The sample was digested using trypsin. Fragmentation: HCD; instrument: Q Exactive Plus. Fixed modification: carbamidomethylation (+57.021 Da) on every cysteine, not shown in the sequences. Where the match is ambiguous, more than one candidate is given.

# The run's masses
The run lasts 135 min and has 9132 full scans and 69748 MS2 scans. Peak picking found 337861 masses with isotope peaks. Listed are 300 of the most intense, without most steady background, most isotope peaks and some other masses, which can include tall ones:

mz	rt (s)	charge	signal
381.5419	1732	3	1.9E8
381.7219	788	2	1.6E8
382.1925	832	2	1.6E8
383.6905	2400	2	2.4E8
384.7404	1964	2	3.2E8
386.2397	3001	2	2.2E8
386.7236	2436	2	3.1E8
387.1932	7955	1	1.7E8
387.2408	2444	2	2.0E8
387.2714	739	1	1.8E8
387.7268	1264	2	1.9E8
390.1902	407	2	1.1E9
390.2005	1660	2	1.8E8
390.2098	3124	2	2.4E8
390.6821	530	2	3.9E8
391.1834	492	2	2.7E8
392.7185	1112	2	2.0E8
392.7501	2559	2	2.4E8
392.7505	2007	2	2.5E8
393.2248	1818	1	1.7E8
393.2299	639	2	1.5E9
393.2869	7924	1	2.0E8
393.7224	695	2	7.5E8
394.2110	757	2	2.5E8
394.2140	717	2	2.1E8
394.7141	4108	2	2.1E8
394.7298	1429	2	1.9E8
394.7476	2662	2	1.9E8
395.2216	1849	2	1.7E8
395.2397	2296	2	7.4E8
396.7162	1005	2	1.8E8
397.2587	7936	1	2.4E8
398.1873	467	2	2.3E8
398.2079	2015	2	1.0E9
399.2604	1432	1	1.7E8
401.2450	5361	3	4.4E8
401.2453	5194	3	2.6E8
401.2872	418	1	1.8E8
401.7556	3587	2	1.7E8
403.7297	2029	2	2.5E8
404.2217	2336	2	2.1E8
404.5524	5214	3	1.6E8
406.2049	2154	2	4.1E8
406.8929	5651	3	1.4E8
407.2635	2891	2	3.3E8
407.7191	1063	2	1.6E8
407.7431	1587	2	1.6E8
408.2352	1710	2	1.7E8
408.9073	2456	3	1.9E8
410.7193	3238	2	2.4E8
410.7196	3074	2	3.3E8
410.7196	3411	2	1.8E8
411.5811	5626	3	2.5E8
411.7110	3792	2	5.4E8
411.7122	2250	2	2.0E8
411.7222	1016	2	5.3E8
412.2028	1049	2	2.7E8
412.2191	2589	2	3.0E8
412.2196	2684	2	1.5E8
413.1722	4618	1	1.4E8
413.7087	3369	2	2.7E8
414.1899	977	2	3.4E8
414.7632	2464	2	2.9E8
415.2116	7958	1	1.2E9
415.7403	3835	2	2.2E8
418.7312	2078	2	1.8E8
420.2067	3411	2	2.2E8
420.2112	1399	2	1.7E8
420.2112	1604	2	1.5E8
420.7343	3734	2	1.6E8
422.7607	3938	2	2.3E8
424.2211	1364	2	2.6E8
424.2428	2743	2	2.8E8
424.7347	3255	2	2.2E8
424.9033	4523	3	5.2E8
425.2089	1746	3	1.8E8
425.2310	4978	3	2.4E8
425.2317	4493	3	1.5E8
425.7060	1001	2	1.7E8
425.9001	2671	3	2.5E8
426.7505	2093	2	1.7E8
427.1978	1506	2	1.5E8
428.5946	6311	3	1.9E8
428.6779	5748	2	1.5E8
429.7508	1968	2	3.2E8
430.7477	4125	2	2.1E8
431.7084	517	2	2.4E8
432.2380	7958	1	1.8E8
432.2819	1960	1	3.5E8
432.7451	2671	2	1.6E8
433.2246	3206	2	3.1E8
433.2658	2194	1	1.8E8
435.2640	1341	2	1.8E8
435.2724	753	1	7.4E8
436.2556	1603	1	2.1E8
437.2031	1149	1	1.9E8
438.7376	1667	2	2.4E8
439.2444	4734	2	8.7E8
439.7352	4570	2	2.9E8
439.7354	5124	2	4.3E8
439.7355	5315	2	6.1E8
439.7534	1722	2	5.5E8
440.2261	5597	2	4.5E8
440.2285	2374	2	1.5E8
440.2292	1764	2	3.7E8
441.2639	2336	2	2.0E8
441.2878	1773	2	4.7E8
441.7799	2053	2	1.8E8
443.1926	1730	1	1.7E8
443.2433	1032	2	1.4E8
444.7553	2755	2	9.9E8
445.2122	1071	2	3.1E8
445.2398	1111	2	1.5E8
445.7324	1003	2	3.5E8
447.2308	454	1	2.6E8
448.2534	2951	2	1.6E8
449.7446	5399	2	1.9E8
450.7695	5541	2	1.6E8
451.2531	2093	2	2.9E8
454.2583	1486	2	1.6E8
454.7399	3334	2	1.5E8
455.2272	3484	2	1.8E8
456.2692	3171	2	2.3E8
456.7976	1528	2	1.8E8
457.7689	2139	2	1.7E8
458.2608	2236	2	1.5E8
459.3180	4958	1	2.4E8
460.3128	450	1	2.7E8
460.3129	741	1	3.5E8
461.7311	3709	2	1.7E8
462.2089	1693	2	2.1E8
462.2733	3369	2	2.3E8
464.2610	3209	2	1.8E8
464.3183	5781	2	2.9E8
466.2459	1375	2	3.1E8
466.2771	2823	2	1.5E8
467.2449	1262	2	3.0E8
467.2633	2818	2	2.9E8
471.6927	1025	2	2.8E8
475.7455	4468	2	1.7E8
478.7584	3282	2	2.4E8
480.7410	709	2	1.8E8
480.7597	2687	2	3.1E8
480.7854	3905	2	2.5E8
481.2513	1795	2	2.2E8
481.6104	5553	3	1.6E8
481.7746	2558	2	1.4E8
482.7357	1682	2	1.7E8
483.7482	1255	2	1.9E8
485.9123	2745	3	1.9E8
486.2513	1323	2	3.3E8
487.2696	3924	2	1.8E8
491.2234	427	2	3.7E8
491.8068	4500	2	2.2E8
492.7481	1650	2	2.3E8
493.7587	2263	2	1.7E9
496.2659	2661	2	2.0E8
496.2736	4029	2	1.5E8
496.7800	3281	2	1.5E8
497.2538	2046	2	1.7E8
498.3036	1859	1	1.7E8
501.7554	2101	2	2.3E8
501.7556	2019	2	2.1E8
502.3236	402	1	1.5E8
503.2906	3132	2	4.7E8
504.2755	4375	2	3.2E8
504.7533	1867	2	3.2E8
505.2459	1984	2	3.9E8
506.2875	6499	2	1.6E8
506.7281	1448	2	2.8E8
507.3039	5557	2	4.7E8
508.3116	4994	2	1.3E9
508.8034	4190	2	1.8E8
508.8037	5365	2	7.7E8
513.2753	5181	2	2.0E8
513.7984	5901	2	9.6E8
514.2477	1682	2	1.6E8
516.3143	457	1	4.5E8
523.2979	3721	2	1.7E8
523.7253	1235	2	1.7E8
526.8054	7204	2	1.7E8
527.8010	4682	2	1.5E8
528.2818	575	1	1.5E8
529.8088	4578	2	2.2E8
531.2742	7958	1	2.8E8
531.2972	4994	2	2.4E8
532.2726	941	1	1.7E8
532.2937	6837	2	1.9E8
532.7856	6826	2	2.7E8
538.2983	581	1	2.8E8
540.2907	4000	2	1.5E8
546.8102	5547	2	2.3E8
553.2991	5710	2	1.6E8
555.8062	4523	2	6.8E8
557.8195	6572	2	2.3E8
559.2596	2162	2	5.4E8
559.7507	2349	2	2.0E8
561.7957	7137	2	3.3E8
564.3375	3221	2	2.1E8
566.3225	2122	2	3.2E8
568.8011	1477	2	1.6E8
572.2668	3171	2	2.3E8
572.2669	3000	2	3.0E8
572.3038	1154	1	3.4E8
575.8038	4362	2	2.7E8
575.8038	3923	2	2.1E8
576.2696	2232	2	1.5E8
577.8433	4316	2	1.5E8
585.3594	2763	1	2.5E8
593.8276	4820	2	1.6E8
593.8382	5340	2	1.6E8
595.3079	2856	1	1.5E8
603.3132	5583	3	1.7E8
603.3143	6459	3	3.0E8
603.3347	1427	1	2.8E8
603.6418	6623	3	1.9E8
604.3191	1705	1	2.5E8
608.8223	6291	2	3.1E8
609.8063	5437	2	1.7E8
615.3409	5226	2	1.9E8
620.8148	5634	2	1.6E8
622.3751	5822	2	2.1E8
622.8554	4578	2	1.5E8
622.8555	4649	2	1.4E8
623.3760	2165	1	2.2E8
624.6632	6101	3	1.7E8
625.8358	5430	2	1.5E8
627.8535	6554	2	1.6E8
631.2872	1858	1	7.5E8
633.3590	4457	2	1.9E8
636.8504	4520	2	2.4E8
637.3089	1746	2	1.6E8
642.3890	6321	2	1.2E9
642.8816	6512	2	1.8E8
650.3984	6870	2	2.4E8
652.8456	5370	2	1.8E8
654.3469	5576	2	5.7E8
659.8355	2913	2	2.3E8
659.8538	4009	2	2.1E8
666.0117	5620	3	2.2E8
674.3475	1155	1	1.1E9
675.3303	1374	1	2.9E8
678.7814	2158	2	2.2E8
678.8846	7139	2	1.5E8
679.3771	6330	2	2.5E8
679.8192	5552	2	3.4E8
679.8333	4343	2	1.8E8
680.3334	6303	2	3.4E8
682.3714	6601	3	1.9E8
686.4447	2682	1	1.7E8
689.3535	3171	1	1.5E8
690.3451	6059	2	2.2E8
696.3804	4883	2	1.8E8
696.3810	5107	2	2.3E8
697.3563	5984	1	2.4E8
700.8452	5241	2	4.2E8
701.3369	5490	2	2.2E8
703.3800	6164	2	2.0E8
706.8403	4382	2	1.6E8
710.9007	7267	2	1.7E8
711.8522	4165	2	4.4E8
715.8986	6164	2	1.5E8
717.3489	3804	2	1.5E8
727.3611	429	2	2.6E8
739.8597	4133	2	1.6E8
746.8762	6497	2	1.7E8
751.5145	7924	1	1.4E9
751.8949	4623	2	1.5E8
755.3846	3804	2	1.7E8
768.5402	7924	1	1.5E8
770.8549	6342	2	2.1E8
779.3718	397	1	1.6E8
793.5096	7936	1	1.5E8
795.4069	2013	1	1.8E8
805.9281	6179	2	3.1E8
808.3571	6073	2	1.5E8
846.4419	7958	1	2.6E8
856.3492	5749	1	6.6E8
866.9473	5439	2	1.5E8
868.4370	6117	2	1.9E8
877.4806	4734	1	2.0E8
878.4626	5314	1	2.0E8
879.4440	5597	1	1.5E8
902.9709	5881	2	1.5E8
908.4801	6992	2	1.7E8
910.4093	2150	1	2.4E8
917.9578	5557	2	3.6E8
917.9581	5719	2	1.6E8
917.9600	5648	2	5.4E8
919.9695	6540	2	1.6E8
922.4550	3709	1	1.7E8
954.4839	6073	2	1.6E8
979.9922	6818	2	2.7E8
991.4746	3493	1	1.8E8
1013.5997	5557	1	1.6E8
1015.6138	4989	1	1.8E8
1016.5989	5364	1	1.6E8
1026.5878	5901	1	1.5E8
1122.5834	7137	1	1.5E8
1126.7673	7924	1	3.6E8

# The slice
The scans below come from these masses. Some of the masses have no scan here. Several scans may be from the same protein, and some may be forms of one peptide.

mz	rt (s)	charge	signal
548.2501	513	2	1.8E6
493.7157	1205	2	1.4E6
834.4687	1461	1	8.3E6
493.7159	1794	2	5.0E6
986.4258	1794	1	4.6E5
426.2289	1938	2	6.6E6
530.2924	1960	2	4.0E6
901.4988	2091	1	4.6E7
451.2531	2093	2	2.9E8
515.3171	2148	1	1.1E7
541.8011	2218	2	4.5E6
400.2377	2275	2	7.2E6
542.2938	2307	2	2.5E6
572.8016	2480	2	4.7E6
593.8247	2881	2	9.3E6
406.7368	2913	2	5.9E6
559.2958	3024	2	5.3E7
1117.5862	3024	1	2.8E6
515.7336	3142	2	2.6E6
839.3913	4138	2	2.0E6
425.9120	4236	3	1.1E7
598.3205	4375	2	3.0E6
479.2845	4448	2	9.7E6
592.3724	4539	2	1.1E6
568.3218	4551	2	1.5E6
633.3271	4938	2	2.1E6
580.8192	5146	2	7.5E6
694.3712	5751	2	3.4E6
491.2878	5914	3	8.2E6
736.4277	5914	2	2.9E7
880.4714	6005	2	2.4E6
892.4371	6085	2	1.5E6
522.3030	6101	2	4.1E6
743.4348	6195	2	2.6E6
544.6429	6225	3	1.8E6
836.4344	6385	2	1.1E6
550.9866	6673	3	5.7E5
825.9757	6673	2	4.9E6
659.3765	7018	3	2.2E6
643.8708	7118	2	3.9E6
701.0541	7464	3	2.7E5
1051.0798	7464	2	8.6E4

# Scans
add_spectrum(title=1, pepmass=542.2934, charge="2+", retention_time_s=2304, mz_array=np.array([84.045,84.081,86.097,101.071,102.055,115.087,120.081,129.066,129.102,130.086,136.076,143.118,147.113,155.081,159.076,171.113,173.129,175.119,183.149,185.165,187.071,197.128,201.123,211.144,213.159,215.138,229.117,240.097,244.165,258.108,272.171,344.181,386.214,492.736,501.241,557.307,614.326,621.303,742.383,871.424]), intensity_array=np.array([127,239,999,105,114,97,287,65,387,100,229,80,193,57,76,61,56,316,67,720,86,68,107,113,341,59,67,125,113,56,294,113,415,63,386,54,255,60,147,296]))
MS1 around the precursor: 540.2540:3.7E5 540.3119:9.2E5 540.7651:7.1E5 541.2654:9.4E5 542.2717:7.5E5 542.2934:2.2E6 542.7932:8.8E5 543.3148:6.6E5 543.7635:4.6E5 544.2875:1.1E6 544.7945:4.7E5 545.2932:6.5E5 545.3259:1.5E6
Matched peaks:
84.05 E-H2O immonium
86.10 L/I immonium
101.07 Q immonium
102.06 E immonium
175.12 y(1)
185.17 a(2)
201.12 internal-VE-CO
213.16 b(2)
229.12 internal-VE
240.10 internal-EQ-H2O
258.11 internal-EQ
272.17 y(2)
386.21 y(3)
501.24 y(4)
614.33 y(5)
742.38 y(6)
871.42 y(7)
Best hit: LVEQLN[Deamidated]NPR
Est. probability: 0.95

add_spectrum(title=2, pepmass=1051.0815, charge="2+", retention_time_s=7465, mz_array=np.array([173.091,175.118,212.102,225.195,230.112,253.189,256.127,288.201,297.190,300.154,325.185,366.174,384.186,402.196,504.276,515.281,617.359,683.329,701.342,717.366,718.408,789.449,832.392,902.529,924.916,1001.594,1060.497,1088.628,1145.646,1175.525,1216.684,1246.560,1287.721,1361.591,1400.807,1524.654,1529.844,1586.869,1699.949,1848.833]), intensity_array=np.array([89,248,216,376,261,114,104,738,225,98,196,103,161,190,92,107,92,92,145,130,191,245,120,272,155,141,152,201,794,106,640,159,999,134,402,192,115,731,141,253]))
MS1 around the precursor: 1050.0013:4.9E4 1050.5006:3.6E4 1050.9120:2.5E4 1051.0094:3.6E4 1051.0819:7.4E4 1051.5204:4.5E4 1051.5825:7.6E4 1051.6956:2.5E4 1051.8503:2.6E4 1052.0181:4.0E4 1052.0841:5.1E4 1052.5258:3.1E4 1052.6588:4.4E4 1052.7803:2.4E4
Matched peaks:
173.09 b(2)
175.12 y(1)
212.10 internal-TQ-H2O
230.11 internal-TQ
256.13 b(3)-H2O
288.20 y(2)
300.15 internal-IGE
384.19 b(4)-H2O
402.20 b(4)
504.28 y(4)
515.28 b(5)
617.36 y(5)
683.33 b(7)-H2O
701.34 b(7)
718.41 y(6)
789.45 y(7)
902.53 y(8)
1001.59 y(9)
1088.63 y(10)
1145.65 y(11)
1216.68 y(12)
1287.72 y(13)
1400.81 y(14)
1529.84 y(15)
1586.87 y(16)
1699.95 y(17)
Best hit: ATTQIGEIAAGSVLATITDIR
Est. probability: 0.99

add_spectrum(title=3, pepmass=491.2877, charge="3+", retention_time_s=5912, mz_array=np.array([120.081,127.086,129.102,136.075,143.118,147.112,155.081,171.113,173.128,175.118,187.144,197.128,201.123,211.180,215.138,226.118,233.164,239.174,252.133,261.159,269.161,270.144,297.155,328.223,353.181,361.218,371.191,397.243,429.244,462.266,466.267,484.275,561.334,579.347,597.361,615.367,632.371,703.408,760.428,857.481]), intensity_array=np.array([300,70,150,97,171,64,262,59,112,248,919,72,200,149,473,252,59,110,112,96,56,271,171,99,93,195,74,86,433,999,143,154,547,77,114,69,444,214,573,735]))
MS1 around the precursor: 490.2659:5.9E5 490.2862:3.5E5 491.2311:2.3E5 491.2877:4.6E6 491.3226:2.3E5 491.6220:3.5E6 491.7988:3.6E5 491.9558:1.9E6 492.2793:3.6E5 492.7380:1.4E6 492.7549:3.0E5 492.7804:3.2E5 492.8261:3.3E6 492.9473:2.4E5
Matched peaks:
127.09 internal-PG-CO
143.12 internal-AV-CO
155.08 internal-PG
171.11 internal-AV
173.13 internal-LS-CO
175.12 y(1)
187.14 a(2)
197.13 b(2)-H2O
201.12 internal-LS
215.14 b(2)
226.12 internal-PGA
297.16 internal-PGAA
328.22 b(3)
361.22 y(3)
397.24 b(4)-H2O
429.24 y(9)++
462.27 y(4)
484.28 b(5)-H2O
561.33 y(5)
597.36 b(6)-H2O
615.37 b(6)
632.37 y(6)
703.41 y(7)
760.43 y(8)
857.48 y(9)
Best hit: TLLSSIPGAAVTSVR
Est. probability: 0.99

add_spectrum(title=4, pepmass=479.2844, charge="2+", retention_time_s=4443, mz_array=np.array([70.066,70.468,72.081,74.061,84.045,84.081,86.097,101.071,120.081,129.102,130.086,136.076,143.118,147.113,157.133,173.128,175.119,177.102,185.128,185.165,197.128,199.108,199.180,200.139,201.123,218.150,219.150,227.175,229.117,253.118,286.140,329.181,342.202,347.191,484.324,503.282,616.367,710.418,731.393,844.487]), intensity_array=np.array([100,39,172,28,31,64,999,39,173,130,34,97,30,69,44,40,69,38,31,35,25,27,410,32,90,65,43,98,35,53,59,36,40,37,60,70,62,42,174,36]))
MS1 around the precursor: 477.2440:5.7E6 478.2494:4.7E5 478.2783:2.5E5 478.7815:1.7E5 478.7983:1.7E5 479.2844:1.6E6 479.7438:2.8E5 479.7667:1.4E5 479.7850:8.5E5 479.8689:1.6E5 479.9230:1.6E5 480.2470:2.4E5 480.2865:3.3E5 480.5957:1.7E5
Matched peaks:
72.08 V immonium
84.05 E-H2O immonium
84.08 K-NH3 immonium
86.10 L/I immonium
129.10 y(1)-H2O
130.09 y(1)-NH3
147.11 y(1)
199.18 a(2)
200.14 y(2)-H2O
201.12 y(2)-NH3
218.15 y(2)
227.18 b(2)
229.12 internal-LD
286.14 internal-DLG
329.18 y(3)-H2O
342.20 b(3)
347.19 y(3)
503.28 y(5)
616.37 y(6)
731.39 y(7)
Best hit: LLDLGVEAK
Est. probability: 0.99

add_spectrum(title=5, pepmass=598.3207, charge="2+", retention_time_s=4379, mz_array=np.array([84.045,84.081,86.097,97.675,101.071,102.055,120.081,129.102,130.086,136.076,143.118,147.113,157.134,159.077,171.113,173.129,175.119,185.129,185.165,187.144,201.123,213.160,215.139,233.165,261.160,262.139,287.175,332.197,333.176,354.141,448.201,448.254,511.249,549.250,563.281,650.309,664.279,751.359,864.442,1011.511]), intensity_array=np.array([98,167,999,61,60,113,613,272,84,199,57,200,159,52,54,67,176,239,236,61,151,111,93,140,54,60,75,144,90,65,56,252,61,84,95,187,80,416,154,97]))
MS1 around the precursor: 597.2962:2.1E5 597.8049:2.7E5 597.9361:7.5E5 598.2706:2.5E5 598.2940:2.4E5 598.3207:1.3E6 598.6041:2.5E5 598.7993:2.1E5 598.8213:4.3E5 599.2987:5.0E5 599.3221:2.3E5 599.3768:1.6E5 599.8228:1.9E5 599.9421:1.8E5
Matched peaks:
86.10 L/I immonium
120.08 F immonium
157.13 a(2)
175.12 y(1)
185.13 b(2)
187.14 internal-LT-CO
215.14 internal-LT
233.17 internal-FL-CO
261.16 internal-FL
332.20 b(3)
448.25 y(4)
563.28 y(5)
650.31 y(6)
751.36 y(7)
864.44 y(8)
1011.51 y(9)
Best hit: IAFLTSDTATR
Est. probability: 0.98

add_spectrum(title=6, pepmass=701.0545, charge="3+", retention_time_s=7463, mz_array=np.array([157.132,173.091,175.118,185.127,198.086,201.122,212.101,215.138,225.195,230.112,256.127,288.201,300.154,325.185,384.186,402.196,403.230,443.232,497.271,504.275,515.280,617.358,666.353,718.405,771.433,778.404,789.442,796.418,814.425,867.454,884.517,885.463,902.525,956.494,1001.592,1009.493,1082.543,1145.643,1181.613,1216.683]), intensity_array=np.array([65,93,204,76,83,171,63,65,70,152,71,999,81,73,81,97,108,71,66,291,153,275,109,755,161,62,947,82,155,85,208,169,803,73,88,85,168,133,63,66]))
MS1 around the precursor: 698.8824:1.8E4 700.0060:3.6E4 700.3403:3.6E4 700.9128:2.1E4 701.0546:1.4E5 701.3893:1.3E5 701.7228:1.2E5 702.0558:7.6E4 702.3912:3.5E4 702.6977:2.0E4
Same neutral mass as scan 2, at another charge and at about the same time. The peaks in common include scan 2's y(4), y(5), y(6), y(7), y(8), y(9), y(11) and y(12).
Matched peaks:
157.13 internal-IA-CO
173.09 b(2)
175.12 y(1)
185.13 internal-IA
212.10 internal-TQ-H2O
215.14 internal-TI
230.11 internal-TQ
256.13 b(3)-H2O
288.20 y(2)
300.15 internal-IGE
384.19 b(4)-H2O
402.20 b(4)
403.23 y(3)
497.27 b(5)-H2O
504.28 y(4)
515.28 b(5)
617.36 y(5)
718.41 y(6)
771.43 y(7)-H2O
789.44 y(7)
796.42 b(8)-H2O
814.43 b(8)
867.45 b(9)-H2O
884.52 y(8)-H2O
885.46 b(9)
902.53 y(8)
956.49 b(10)
1001.59 y(9)
1082.54 b(12)-H2O
1145.64 y(11)
1181.61 b(13)-H2O
1216.68 y(12)
Best hit: ATTQIGEIAAGSVLATITDIR
Est. probability: 0.99

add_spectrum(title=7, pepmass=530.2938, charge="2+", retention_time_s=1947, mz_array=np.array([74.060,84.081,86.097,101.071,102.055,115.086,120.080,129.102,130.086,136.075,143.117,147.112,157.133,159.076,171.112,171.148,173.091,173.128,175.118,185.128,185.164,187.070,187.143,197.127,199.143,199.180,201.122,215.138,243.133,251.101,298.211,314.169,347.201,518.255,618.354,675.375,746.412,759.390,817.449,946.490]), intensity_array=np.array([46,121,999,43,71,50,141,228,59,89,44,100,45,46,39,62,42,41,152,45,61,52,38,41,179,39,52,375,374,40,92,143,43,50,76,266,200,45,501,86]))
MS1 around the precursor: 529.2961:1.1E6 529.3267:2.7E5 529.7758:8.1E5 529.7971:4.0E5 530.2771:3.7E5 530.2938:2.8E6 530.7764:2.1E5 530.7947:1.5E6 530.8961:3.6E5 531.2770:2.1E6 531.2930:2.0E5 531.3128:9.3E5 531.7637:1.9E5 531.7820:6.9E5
Matched peaks:
74.06 T immonium
86.10 L/I immonium
102.06 E immonium
157.13 internal-IA-CO
159.08 internal-GT
173.09 internal-AT
175.12 y(1)
185.13 internal-IA
215.14 a(2)
243.13 b(2)
314.17 b(3)
347.20 y(3)
618.35 y(6)
675.38 y(7)
746.41 y(8)
817.45 y(9)
946.49 y(10)
Best hit: IEAAGGTIATR
Est. probability: 0.99

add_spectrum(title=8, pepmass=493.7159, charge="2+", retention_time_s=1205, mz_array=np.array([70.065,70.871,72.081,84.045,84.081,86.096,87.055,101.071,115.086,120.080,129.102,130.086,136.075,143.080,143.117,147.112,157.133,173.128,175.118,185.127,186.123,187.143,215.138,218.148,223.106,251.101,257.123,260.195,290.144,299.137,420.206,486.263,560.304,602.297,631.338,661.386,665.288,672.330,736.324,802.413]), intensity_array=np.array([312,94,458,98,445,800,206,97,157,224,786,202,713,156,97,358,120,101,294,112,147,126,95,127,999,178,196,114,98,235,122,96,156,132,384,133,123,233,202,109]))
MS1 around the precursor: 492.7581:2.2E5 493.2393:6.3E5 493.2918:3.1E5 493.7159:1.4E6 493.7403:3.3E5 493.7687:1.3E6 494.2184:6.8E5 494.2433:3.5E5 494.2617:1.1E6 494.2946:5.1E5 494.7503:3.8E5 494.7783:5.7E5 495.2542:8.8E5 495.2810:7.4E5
Matched peaks:
86.10 L/I immonium
136.08 Y immonium
175.12 y(1)
223.11 a(2)
251.10 b(2)
290.14 y(2)
486.26 y(4)-CH4SO
665.29 y(5)
672.33 y(6)-CH4SO
736.32 y(6)
Best hit: SYADM[Oxidation]LDR
Est. probability: 0.60

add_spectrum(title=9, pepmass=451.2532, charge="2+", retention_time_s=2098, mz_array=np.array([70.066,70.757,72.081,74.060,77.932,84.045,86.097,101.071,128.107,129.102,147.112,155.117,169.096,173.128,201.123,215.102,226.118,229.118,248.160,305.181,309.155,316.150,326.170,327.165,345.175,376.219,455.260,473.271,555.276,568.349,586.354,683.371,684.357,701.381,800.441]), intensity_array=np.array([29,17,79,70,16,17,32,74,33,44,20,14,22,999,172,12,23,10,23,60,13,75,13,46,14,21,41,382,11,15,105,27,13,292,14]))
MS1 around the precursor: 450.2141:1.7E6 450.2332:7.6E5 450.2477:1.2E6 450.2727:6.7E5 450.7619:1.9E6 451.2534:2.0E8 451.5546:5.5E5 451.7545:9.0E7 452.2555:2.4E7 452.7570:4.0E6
Matched peaks:
70.07 P immonium
72.08 V immonium
74.06 a(1)
86.10 L/I immonium
129.10 y(1)-H2O
147.11 y(1)
169.10 internal-PA
173.13 a(2)
201.12 b(2)
215.10 internal-VD
226.12 internal-PAG
229.12 internal-DL
248.16 y(2)
305.18 y(3)
316.15 b(3)
326.17 internal-DLP
327.17 internal-PAGT
376.22 y(4)
455.26 y(5)-H2O
473.27 y(5)
568.35 y(6)-H2O
586.35 y(6)
683.37 y(7)-H2O
684.36 y(7)-NH3
701.38 y(7)
800.44 y(8)
Best hit: TVDLPAGTK
Est. probability: 0.99

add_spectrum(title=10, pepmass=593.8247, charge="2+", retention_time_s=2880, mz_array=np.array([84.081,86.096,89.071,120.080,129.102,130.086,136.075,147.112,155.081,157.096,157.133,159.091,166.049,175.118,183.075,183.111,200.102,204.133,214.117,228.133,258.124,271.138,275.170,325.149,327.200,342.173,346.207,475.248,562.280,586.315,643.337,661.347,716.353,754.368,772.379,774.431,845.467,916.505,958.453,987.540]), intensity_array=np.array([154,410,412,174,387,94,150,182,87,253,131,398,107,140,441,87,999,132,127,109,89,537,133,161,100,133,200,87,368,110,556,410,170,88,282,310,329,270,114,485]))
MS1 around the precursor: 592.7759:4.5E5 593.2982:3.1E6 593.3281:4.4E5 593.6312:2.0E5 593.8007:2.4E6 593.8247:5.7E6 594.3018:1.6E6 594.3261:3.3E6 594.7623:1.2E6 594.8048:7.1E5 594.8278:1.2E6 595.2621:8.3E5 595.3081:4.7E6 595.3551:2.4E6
Matched peaks:
84.08 K-NH3 immonium
86.10 L/I immonium
129.10 y(1)-H2O
130.09 y(1)-NH3
147.11 y(1)
183.08 b(2)-NH3
200.10 b(2)
204.13 y(2)
214.12 internal-AAA
271.14 b(3)
275.17 y(3)
325.15 b(4)-NH3
327.20 internal-AAAI
342.17 b(4)
346.21 y(4)
475.25 y(5)
562.28 y(6)
643.34 y(7)-H2O
661.35 y(7)
774.43 y(8)
845.47 y(9)
916.51 y(10)
987.54 y(11)
Best hit: AQAAAIVSEAAGK
Est. probability: 0.99

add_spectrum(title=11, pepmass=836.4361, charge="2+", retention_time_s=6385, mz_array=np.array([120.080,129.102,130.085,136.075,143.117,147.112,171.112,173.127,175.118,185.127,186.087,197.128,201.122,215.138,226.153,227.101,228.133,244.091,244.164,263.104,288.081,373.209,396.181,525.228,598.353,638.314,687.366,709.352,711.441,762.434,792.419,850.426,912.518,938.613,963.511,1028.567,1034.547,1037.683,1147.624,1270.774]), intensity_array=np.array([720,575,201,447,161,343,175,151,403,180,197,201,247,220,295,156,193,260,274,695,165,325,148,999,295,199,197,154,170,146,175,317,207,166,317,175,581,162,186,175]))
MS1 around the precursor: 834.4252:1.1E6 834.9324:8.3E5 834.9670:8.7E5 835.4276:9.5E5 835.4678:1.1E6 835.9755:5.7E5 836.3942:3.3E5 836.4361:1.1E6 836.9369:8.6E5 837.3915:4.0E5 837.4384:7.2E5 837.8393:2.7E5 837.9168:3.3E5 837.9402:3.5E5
Matched peaks:
129.10 y(1)-H2O
130.09 y(1)-NH3
136.08 Y immonium
147.11 y(1)
226.15 y(2)-H2O
244.16 y(2)
396.18 b(4)
525.23 b(5)
638.31 b(6)
687.37 y(6)
709.35 b(7)
850.43 y(7)
963.51 y(8)
1034.55 y(9)
1147.62 y(10)
Best hit: [Gln->pyro-Glu]-QVANEIALYDINTPK
Est. probability: 0.99
Probably co-isolated: GDDITMVLILPKPEK, charge 2, m/z 834.96; its peaks: b(3) 288.08, y(3) 373.21, y(5) 598.35, y(6) 711.44

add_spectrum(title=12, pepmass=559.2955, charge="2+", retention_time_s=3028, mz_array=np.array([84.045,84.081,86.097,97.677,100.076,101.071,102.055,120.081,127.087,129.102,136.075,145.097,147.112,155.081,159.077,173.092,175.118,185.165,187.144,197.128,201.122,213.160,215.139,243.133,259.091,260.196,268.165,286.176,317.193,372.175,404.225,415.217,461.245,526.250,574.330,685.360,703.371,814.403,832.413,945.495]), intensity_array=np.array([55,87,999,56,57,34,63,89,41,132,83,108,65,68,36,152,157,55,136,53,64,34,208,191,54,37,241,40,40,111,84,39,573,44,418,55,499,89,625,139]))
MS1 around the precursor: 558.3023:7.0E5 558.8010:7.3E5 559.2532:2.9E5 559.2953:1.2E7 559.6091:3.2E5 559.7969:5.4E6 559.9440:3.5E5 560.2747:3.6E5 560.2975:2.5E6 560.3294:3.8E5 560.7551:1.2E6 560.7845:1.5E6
Matched peaks:
84.05 E-H2O immonium
86.10 L/I immonium
102.06 E immonium
145.10 a(2)
155.08 b(2)-H2O
159.08 internal-SA
173.09 b(2)
175.12 y(1)
187.14 internal-TI-CO
197.13 internal-TI-H2O
215.14 internal-TI
243.13 internal-IE
259.09 internal-EE
268.17 b(3)-H2O
286.18 b(3)
317.19 y(3)
372.18 internal-IEE
404.23 y(4)
415.22 b(4)
461.25 y(5)
526.25 b(5)-H2O
574.33 y(6)
685.36 y(7)-H2O
703.37 y(7)
814.40 y(8)-H2O
832.41 y(8)
945.50 y(9)
Best hit: ATIEELGSAAR
Est. probability: 0.99

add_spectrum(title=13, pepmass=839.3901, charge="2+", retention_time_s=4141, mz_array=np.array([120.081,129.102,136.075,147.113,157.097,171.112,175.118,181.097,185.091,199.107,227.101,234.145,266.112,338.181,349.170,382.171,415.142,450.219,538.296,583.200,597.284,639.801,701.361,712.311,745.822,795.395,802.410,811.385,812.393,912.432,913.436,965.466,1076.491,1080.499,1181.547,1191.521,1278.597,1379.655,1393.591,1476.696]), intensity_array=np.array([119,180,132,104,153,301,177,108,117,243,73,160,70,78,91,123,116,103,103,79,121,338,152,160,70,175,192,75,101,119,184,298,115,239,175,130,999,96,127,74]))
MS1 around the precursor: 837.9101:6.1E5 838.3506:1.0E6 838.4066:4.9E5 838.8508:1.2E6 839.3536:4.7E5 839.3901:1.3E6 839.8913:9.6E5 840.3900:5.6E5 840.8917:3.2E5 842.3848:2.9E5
Matched peaks:
136.08 Y immonium
157.10 internal-SP-CO
171.11 internal-PT-CO
175.12 y(1)
181.10 internal-PT-H2O
185.09 internal-SP
199.11 internal-PT
338.18 y(2)
382.17 b(5)-H2O
538.30 y(4)
639.80 y(10)++
701.36 y(5)
802.41 y(6)
965.47 y(7)
1080.50 y(8)
1181.55 y(9)
1278.60 y(10)
1379.66 y(11)
1476.70 y(12)
Best hit: GGSPTPTDYTYTVYR
Est. probability: 0.99

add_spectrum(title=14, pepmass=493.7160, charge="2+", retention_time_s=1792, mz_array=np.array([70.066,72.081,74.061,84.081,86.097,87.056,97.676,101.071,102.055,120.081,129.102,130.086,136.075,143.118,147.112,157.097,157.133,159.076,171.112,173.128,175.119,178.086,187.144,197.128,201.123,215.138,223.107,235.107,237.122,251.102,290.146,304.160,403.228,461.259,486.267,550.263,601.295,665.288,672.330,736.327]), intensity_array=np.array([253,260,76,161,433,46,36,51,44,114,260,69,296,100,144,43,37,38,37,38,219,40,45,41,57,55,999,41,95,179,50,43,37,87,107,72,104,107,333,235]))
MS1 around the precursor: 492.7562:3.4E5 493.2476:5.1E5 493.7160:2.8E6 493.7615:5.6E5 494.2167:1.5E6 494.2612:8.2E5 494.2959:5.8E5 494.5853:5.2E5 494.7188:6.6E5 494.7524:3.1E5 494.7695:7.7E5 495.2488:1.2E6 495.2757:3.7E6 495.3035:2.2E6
Matched peaks:
86.10 L/I immonium
136.08 Y immonium
175.12 y(1)
223.11 a(2)
235.11 internal-YA
251.10 b(2)
290.15 y(2)
403.23 y(3)
486.27 y(4)-CH4SO
550.26 y(4)
601.30 y(5)-CH4SO
665.29 y(5)
672.33 y(6)-CH4SO
736.33 y(6)
Best hit: SYADM[Oxidation]LDR
Est. probability: 0.99

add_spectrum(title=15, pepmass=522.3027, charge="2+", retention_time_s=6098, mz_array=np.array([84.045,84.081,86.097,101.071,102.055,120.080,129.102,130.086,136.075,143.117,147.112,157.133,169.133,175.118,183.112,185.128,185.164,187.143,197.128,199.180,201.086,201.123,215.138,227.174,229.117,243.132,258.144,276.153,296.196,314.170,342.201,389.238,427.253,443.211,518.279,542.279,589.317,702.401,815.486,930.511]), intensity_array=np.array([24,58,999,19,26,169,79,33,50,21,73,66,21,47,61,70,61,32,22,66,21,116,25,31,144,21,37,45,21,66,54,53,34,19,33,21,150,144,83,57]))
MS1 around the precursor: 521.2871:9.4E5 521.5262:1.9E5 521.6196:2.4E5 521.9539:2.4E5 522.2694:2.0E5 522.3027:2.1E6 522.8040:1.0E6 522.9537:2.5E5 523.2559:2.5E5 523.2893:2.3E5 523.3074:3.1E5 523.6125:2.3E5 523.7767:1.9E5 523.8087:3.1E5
Matched peaks:
84.05 E-H2O immonium
84.08 K-NH3 immonium
86.10 L/I immonium
102.06 a(1)
129.10 y(1)-H2O
130.09 y(1)-NH3
147.11 y(1)
157.13 internal-IA-CO
185.13 internal-IA
199.18 internal-LL-CO
201.09 internal-AE
201.12 a(2)
215.14 internal-EL-CO
227.17 internal-LL
229.12 b(2)
243.13 internal-EL
258.14 y(2)-H2O
276.15 y(2)
314.17 internal-IAE
342.20 b(3)
389.24 y(3)
427.25 internal-IAEL
542.28 b(5)
702.40 y(6)
815.49 y(7)
Best hit: EVIAELLEK
Est. probability: 0.90

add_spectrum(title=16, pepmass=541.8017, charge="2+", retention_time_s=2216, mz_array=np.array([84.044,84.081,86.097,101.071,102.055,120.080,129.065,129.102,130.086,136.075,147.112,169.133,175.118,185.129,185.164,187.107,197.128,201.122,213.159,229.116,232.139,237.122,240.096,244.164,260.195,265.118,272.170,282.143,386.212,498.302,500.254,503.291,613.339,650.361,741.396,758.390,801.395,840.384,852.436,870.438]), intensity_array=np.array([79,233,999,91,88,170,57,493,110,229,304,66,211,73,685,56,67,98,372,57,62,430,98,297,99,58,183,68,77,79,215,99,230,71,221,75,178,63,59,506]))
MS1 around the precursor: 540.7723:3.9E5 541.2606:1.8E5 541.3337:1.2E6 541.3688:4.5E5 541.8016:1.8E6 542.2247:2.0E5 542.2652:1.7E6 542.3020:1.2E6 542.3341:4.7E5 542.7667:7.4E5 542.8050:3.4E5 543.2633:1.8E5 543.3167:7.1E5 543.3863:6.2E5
Compared with scan 1, the neutral mass is about 0.98 Da lighter. Shared peaks include that scan's b(2), y(1), y(2) and y(3). Shifted by that mass: that scan's y(4) to 500.25, y(5) to 613.34, y(6) to 741.40, y(7) to 870.44.
Matched peaks:
84.04 E-H2O immonium
86.10 L/I immonium
101.07 Q immonium
102.06 E immonium
175.12 y(1)
185.16 a(2)
201.12 internal-VE-CO
213.16 b(2)
229.12 internal-VE
272.17 y(2)
386.21 y(3)
500.25 y(4)
613.34 y(5)
741.40 y(6)
870.44 y(7)
Best hit: LVEQLNNPR
Est. probability: 0.99

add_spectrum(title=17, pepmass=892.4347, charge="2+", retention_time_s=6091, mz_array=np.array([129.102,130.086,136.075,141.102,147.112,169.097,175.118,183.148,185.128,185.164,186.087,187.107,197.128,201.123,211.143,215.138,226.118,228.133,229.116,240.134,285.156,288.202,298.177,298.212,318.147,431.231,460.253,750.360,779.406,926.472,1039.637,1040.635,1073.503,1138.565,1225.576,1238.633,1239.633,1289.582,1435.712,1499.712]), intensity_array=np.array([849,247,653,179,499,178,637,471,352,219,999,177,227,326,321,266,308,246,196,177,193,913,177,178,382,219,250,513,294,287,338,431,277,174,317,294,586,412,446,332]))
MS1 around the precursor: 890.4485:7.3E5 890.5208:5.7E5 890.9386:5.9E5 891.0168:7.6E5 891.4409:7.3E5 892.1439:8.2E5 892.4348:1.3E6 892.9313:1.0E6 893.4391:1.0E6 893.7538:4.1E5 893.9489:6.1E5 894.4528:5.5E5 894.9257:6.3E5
Matched peaks:
136.08 Y immonium
175.12 y(1)
183.15 internal-PL-CO
186.09 b(2)
197.13 internal-VP
201.12 internal-LS
211.14 internal-PL
229.12 internal-DL
285.16 b(3)
288.20 y(2)
298.18 internal-PLS
460.25 y(4)
750.36 y(13)++
779.41 y(7)
926.47 y(8)
1073.50 y(9)
1225.58 b(11)
1289.58 y(11)
1435.71 y(13)-CH4SO
1499.71 y(13)
Best hit: ANVPLSEM[Oxidation]FGYVGDLR
Est. probability: 0.99

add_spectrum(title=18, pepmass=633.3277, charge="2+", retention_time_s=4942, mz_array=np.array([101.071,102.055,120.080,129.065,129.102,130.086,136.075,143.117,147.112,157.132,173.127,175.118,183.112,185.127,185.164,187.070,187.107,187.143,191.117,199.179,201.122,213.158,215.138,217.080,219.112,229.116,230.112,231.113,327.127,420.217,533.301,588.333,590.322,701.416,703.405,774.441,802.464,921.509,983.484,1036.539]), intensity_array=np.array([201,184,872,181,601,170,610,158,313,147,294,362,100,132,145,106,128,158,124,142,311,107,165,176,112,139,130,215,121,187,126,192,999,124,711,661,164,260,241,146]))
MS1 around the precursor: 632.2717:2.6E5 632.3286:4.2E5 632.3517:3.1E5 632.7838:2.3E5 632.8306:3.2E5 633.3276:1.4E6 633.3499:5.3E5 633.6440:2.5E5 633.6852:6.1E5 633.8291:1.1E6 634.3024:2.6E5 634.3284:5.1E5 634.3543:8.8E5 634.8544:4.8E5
Matched peaks:
101.07 a(2)
120.08 F immonium
129.07 b(2)
157.13 internal-AI-CO
173.13 internal-LS-CO
175.12 y(1)
183.11 internal-LS-H2O
185.13 internal-AI
191.12 internal-FA-CO
201.12 internal-LS
217.08 internal-TN[Deamidated]
219.11 internal-FA
230.11 b(3)
327.13 b(4)-H2O
420.22 y(4)
533.30 y(5)
590.32 y(6)
703.41 y(7)
774.44 y(8)
921.51 y(9)
1036.54 y(10)
Best hit: GATN[Deamidated]FAIGLSASR
Est. probability: 0.99

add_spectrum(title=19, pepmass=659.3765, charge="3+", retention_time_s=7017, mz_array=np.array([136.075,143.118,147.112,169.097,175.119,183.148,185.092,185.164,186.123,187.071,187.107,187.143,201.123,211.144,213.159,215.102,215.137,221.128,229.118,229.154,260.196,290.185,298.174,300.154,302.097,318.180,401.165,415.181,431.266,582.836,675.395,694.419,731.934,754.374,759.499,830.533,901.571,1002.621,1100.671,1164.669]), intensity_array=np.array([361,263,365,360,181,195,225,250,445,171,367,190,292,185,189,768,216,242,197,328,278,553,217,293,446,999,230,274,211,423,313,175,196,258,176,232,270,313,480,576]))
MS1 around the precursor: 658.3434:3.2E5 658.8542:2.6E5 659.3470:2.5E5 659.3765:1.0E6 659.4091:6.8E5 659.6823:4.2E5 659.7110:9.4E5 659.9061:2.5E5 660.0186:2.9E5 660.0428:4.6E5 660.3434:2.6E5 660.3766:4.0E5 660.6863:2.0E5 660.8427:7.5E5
Matched peaks:
136.08 Y immonium
147.11 y(1)
187.11 a(2)
215.10 b(2)
260.20 y(2)
300.15 internal-ADL
302.10 internal-DAD
401.17 b(4)
415.18 internal-DADL
582.84 y(10)++
675.40 y(12)++
731.93 y(13)++
1100.67 y(10)-CH4SO
1164.67 y(10)
Best hit: VDADLIGKPLM[Oxidation]LTAYVLK
Est. probability: 0.90
Probably co-isolated: TTLTAALTTILAK, charge 2, m/z 659.40; its peaks: y(7) 759.50, y(8) 830.53, y(9) 901.57, y(10) 1002.62

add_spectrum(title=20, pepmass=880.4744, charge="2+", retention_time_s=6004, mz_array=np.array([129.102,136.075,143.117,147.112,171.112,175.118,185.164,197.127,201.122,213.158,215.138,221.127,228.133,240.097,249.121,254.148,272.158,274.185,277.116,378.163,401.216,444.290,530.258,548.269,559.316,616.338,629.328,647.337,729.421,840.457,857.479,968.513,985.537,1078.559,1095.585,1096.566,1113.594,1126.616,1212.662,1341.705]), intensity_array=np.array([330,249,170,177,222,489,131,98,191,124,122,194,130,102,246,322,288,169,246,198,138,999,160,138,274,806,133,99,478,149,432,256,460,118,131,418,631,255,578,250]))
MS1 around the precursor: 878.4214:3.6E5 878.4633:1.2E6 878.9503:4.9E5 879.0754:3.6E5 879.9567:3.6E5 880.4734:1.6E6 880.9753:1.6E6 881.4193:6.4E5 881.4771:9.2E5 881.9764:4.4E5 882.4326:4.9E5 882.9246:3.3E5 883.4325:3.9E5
Matched peaks:
143.12 a(2)
171.11 b(2)
175.12 y(1)
185.16 internal-IV-CO
197.13 internal-LT-H2O
213.16 internal-IV
215.14 internal-LT
221.13 internal-TF-CO
228.13 internal-VQ
249.12 internal-TF
254.15 b(3)-H2O
272.16 b(3)
274.19 y(2)
277.12 internal-FE
378.16 internal-TFE
401.22 b(4)-H2O
444.29 y(4)
530.26 b(5)-H2O
548.27 b(5)
559.32 y(5)
616.34 y(6)
629.33 b(6)-H2O
647.34 b(6)
729.42 y(7)
840.46 y(8)-NH3
857.48 y(8)
968.51 y(9)-NH3
985.54 y(9)
1095.59 y(10)-H2O
1096.57 y(10)-NH3
1113.59 y(10)
1212.66 y(11)
1341.71 y(12)
Best hit: GLTFEVQQQLGDGIVR
Est. probability: 0.99

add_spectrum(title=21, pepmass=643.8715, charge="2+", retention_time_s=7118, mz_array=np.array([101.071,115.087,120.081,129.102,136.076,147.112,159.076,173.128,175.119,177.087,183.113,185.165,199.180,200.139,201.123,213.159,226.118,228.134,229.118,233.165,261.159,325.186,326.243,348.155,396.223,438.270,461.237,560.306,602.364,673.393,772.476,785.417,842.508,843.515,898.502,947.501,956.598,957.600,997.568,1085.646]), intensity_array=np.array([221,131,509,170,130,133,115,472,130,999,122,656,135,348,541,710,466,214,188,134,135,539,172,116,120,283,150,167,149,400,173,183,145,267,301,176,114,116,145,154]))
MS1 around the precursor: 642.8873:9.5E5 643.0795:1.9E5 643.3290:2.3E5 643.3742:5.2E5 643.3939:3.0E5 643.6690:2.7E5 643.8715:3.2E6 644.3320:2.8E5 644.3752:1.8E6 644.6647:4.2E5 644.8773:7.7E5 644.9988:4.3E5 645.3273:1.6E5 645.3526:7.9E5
Matched peaks:
101.07 Q immonium
120.08 F immonium
159.08 y(2)-H2O
177.09 y(2)
185.17 a(2)
213.16 b(2)
325.19 internal-PQV
326.24 b(3)
348.16 internal-FEA
396.22 internal-APQV
438.27 internal-PQVI
461.24 internal-LFEA
673.39 b(6)
898.50 b(8)
997.57 b(9)
Best hit: LVLFEAPQVISA
Est. probability: 0.99

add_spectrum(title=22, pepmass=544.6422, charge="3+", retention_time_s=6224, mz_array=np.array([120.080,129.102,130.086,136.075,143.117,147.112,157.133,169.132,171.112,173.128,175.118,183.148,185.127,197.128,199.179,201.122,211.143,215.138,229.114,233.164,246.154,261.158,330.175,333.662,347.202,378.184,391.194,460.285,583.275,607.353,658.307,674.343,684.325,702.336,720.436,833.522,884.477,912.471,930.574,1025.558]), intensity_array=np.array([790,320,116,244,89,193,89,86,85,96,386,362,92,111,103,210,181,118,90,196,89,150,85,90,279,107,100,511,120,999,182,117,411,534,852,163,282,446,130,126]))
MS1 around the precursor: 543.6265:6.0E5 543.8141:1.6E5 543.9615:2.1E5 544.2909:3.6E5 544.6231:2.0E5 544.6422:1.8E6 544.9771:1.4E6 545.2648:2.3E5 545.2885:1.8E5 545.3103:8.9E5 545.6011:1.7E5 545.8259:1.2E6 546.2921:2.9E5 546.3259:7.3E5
Matched peaks:
120.08 F immonium
173.13 internal-VT-CO
175.12 y(1)
183.15 internal-PI-CO
197.13 internal-LT-H2O
201.12 internal-VT
211.14 internal-PI
215.14 internal-LT
233.16 internal-LF-CO
246.15 y(2)
261.16 internal-LF
330.18 y(3)-NH3
347.20 y(3)
391.19 b(7)-H2O++
460.29 y(4)
583.28 b(5)-H2O
607.35 y(5)
674.34 a(6)
684.33 b(6)-H2O
702.34 b(6)
720.44 y(6)
833.52 y(7)
884.48 a(8)
912.47 b(8)
930.57 y(8)
1025.56 b(9)
Best hit: ERDVTTPILFLTAR
Est. probability: 0.99

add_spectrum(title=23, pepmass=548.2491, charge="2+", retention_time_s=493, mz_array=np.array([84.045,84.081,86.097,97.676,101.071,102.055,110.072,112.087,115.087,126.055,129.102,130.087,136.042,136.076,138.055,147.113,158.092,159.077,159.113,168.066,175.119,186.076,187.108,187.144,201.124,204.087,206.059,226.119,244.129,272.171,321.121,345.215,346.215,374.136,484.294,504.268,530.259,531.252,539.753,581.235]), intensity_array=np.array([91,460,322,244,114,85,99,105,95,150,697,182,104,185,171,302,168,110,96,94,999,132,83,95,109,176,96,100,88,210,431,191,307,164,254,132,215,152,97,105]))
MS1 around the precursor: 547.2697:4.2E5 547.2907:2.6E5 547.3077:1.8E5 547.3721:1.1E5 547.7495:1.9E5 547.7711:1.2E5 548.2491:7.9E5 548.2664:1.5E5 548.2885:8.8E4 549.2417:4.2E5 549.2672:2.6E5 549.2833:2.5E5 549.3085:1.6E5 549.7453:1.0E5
Matched peaks:
84.05 Q-NH3 immonium
101.07 Q immonium
112.09 R-NH3 immonium
129.10 a(2)
158.09 y(1)-NH3
175.12 y(1)
226.12 b(3)-H2O
244.13 b(3)
581.24 y(5)
Best hit: GVSAQAGSM[Oxidation]DR at M+1
Est. probability: 0.25

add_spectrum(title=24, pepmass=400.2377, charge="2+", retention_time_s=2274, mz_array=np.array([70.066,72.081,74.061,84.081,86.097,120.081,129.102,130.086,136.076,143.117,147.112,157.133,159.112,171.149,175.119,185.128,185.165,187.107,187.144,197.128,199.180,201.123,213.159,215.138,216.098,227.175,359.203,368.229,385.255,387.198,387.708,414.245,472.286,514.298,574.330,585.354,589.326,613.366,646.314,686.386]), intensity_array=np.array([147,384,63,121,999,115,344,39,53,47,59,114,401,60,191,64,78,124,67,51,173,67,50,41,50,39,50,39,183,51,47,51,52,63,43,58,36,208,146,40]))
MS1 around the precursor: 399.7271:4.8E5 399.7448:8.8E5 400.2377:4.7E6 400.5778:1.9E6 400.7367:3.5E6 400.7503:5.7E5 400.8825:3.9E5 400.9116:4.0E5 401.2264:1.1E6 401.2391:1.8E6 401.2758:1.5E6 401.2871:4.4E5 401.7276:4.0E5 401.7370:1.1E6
Matched peaks:
70.07 P immonium
72.08 V immonium
74.06 T immonium
86.10 L/I immonium
175.12 y(1)
187.14 a(2)
197.13 b(2)-H2O
215.14 b(2)
387.20 y(3)
686.39 y(6)
Best hit: ITVVPN[Deamidated]R
Est. probability: 0.40
Also possible: DVLSPLR (prob. 0.05)

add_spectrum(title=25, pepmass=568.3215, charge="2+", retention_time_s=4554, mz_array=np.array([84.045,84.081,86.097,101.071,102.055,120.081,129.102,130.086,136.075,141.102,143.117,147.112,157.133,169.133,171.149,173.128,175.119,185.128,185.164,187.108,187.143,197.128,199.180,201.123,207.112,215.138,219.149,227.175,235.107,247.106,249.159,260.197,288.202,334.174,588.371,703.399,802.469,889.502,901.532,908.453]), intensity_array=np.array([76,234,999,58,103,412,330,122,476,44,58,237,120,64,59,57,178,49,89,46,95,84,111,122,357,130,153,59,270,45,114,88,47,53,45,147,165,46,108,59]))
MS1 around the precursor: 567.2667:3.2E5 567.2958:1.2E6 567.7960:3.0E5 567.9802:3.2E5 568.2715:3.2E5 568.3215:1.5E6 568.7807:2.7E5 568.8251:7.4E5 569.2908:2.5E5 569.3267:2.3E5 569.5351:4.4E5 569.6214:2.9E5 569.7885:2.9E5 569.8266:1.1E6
Matched peaks:
84.05 Q-NH3 immonium
84.08 K-NH3 immonium
86.10 L/I immonium
101.07 Q immonium
129.10 y(1)-H2O
130.09 y(1)-NH3
136.08 Y immonium
147.11 y(1)
173.13 internal-SL-CO
199.18 internal-LL-CO
201.12 internal-SL
207.11 a(2)
227.18 internal-LL
235.11 b(2)
260.20 y(2)
334.17 b(3)
588.37 y(5)
703.40 y(6)
802.47 y(7)
901.53 y(8)
Best hit: AYVVDQSLLK
Est. probability: 0.99

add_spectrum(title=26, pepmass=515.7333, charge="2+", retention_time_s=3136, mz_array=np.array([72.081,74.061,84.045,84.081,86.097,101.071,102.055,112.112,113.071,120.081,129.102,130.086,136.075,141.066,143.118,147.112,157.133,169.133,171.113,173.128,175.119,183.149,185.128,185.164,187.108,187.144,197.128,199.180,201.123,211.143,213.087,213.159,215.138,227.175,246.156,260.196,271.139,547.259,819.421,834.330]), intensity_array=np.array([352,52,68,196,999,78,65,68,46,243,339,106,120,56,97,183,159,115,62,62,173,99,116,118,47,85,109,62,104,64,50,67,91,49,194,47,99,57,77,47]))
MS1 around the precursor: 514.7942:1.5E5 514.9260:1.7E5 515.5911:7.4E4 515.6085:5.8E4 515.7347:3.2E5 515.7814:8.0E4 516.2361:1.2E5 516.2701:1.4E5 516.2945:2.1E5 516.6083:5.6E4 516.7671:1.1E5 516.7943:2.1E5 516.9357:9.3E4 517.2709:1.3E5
Matched peaks:
86.10 L/I immonium
112.11 a(1)
169.13 a(2)
175.12 y(1)
197.13 b(2)
246.16 y(2)
547.26 y(4)
834.33 y(7)
Best hit: [Delta:H(2)C(2)]-LGGDDWDAR
Est. probability: 0.60

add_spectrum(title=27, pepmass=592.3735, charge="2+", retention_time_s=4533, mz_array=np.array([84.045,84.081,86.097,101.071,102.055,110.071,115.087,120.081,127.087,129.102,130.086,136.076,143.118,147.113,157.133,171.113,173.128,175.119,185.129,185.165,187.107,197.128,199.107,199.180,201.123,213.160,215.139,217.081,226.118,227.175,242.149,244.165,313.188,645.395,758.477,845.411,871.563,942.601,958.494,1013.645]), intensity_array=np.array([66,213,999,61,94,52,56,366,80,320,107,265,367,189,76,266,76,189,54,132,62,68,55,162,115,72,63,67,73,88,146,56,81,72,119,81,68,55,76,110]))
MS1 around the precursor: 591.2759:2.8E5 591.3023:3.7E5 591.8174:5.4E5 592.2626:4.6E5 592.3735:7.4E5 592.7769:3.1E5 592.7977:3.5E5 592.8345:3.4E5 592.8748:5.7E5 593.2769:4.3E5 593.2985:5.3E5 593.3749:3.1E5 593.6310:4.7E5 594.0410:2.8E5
Matched peaks:
84.05 E-H2O immonium
84.08 K-NH3 immonium
86.10 L/I immonium
101.07 Q immonium
102.06 E immonium
129.10 y(1)-H2O
130.09 y(1)-NH3
143.12 a(2)
147.11 y(1)
157.13 internal-AL-CO
171.11 b(2)
185.13 internal-AL
199.18 internal-LI-CO
227.18 internal-LI
242.15 b(3)
313.19 b(4)
645.40 y(5)
758.48 y(6)
871.56 y(7)
942.60 y(8)
1013.65 y(9)
Best hit: AVAALIEQLKK
Est. probability: 0.99

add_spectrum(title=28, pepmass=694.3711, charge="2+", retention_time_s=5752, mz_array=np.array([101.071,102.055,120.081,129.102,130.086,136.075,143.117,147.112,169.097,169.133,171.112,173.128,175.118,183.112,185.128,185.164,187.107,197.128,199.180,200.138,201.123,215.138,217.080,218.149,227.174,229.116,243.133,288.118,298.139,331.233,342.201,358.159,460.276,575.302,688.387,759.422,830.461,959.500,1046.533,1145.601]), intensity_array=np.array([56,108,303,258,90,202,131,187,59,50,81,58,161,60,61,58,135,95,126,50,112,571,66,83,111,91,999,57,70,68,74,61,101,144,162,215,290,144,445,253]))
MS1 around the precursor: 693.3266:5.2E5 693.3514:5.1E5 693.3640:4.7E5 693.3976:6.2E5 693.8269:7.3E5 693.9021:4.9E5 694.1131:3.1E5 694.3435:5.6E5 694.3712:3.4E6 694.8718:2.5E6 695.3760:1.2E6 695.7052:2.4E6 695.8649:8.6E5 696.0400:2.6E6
Matched peaks: none
Best hit: no reliable match

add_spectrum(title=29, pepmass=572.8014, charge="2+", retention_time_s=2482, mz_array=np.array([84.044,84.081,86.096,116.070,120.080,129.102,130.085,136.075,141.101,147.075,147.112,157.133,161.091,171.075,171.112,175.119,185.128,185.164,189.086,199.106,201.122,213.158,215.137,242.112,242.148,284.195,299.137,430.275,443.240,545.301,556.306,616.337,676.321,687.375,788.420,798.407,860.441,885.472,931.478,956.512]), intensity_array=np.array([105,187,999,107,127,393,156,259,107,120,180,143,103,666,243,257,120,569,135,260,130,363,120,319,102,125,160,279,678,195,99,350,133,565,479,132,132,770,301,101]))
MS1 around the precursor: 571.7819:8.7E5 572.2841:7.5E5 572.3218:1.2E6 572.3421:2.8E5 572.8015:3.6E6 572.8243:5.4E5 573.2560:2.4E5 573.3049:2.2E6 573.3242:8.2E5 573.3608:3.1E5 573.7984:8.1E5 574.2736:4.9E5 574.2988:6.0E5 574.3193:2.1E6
Matched peaks:
86.10 L/I immonium
157.13 internal-IA-CO
161.09 a(2)
171.08 b(2)-H2O
171.11 internal-PT-CO
175.12 y(1)
185.13 internal-IA
189.09 b(2)
199.11 internal-PT
242.11 b(3)-H2O
430.28 y(4)
443.24 y(9)++
545.30 y(5)
616.34 y(6)
687.38 y(7)
788.42 y(8)
885.47 y(9)
956.51 y(10)
Best hit: TSAPTAADIAAR
Est. probability: 0.99

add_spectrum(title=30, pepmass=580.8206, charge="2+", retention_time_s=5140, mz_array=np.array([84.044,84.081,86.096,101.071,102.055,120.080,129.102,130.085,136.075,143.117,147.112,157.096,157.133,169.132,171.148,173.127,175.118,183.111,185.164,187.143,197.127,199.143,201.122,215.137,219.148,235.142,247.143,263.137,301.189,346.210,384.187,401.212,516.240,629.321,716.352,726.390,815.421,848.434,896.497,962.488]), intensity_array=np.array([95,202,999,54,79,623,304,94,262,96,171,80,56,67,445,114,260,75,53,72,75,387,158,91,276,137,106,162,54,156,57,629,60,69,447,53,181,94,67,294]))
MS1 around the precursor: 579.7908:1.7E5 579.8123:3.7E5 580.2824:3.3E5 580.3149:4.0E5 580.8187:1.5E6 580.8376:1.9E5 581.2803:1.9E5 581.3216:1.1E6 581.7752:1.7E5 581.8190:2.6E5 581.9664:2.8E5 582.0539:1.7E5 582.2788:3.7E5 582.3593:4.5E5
Matched peaks:
84.04 E-H2O immonium
86.10 L/I immonium
102.06 E immonium
120.08 F immonium
171.15 a(2)
173.13 internal-SI-CO
175.12 y(1)
183.11 internal-SI-H2O
199.14 b(2)
201.12 internal-SI
219.15 internal-VF-CO
247.14 internal-VF
346.21 b(3)
384.19 y(3)-NH3
401.21 y(3)
516.24 y(4)
629.32 y(5)
716.35 y(6)
815.42 y(7)
962.49 y(8)
Best hit: VVFVSIDPER
Est. probability: 0.99

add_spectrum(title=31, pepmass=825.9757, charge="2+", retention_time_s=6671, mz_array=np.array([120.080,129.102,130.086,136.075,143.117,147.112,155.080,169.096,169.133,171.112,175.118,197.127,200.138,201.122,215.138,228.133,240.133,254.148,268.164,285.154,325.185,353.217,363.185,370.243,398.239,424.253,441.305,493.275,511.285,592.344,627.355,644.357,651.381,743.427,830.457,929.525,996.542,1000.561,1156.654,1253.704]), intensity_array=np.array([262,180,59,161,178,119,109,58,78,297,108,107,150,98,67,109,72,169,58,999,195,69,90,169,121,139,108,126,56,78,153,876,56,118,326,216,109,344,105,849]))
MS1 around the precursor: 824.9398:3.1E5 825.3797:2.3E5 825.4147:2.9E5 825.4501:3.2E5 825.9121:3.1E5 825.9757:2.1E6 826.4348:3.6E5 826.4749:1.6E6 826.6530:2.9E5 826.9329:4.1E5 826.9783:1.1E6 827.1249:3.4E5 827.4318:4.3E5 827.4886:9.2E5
Matched peaks:
129.10 y(1)-H2O
130.09 y(1)-NH3
143.12 a(2)
147.11 y(1)
155.08 internal-PG
169.10 internal-PA
169.13 internal-VP-CO
171.11 b(2)
197.13 internal-VP
200.14 internal-IN-CO
201.12 internal-LS
228.13 internal-IN
254.15 internal-PGV
268.16 internal-LPG
285.15 b(3)
325.19 internal-NLP
363.19 y(3)
370.24 a(4)
398.24 b(4)
424.25 internal-PGVAV
511.29 internal-PGVAVS
627.36 y(13)++
644.36 y(6)
651.38 b(7)
743.43 y(7)
830.46 y(8)
929.53 y(9)
1000.56 y(10)
1156.65 y(12)
1253.70 y(13)
Best hit: GINLPGVAVSVPALSEK
Est. probability: 0.99

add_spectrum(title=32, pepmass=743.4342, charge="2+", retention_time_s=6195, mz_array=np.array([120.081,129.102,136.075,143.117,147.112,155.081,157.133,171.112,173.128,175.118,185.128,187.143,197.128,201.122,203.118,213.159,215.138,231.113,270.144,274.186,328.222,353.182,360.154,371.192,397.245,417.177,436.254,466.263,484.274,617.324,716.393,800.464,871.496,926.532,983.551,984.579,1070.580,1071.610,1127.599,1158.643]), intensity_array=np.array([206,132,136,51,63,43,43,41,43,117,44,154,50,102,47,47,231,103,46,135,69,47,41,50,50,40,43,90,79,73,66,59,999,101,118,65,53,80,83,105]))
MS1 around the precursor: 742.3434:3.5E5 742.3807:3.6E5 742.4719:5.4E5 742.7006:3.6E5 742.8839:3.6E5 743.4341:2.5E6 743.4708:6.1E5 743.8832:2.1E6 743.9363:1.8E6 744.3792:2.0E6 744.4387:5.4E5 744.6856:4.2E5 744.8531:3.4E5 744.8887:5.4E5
Matched peaks: none
Best hit: unidentified

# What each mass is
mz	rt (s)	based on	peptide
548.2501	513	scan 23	GVSAQAGSM[Oxidation]DR at M+1 (only a guess)
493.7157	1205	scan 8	SYADM[Oxidation]LDR (uncertain)
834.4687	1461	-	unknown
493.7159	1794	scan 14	SYADM[Oxidation]LDR
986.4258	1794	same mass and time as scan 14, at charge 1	SYADM[Oxidation]LDR
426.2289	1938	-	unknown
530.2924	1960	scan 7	IEAAGGTIATR
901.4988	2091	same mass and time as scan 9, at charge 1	TVDLPAGTK
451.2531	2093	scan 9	TVDLPAGTK
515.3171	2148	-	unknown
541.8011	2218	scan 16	LVEQLNNPR
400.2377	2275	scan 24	ITVVPN[Deamidated]R (only a guess)
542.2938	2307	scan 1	LVEQLN[Deamidated]NPR
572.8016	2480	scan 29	TSAPTAADIAAR
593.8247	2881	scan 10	AQAAAIVSEAAGK
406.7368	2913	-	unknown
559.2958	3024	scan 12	ATIEELGSAAR
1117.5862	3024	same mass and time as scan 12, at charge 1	ATIEELGSAAR
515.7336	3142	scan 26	[Delta:H(2)C(2)]-LGGDDWDAR (uncertain)
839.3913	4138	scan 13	GGSPTPTDYTYTVYR
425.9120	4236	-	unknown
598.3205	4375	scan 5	IAFLTSDTATR
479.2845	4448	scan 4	LLDLGVEAK
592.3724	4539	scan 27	AVAALIEQLKK
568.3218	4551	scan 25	AYVVDQSLLK
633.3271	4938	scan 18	GATN[Deamidated]FAIGLSASR
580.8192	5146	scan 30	VVFVSIDPER
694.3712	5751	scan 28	unknown
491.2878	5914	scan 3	TLLSSIPGAAVTSVR
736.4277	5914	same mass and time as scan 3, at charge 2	TLLSSIPGAAVTSVR
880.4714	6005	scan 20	GLTFEVQQQLGDGIVR
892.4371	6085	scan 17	ANVPLSEM[Oxidation]FGYVGDLR
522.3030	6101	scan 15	EVIAELLEK
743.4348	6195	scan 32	unknown
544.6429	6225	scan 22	ERDVTTPILFLTAR
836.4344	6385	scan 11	[Gln->pyro-Glu]-QVANEIALYDINTPK
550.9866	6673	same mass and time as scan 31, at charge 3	GINLPGVAVSVPALSEK
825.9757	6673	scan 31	GINLPGVAVSVPALSEK
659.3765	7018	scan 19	VDADLIGKPLM[Oxidation]LTAYVLK
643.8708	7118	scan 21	LVLFEAPQVISA
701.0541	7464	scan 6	ATTQIGEIAAGSVLATITDIR
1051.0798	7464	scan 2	ATTQIGEIAAGSVLATITDIR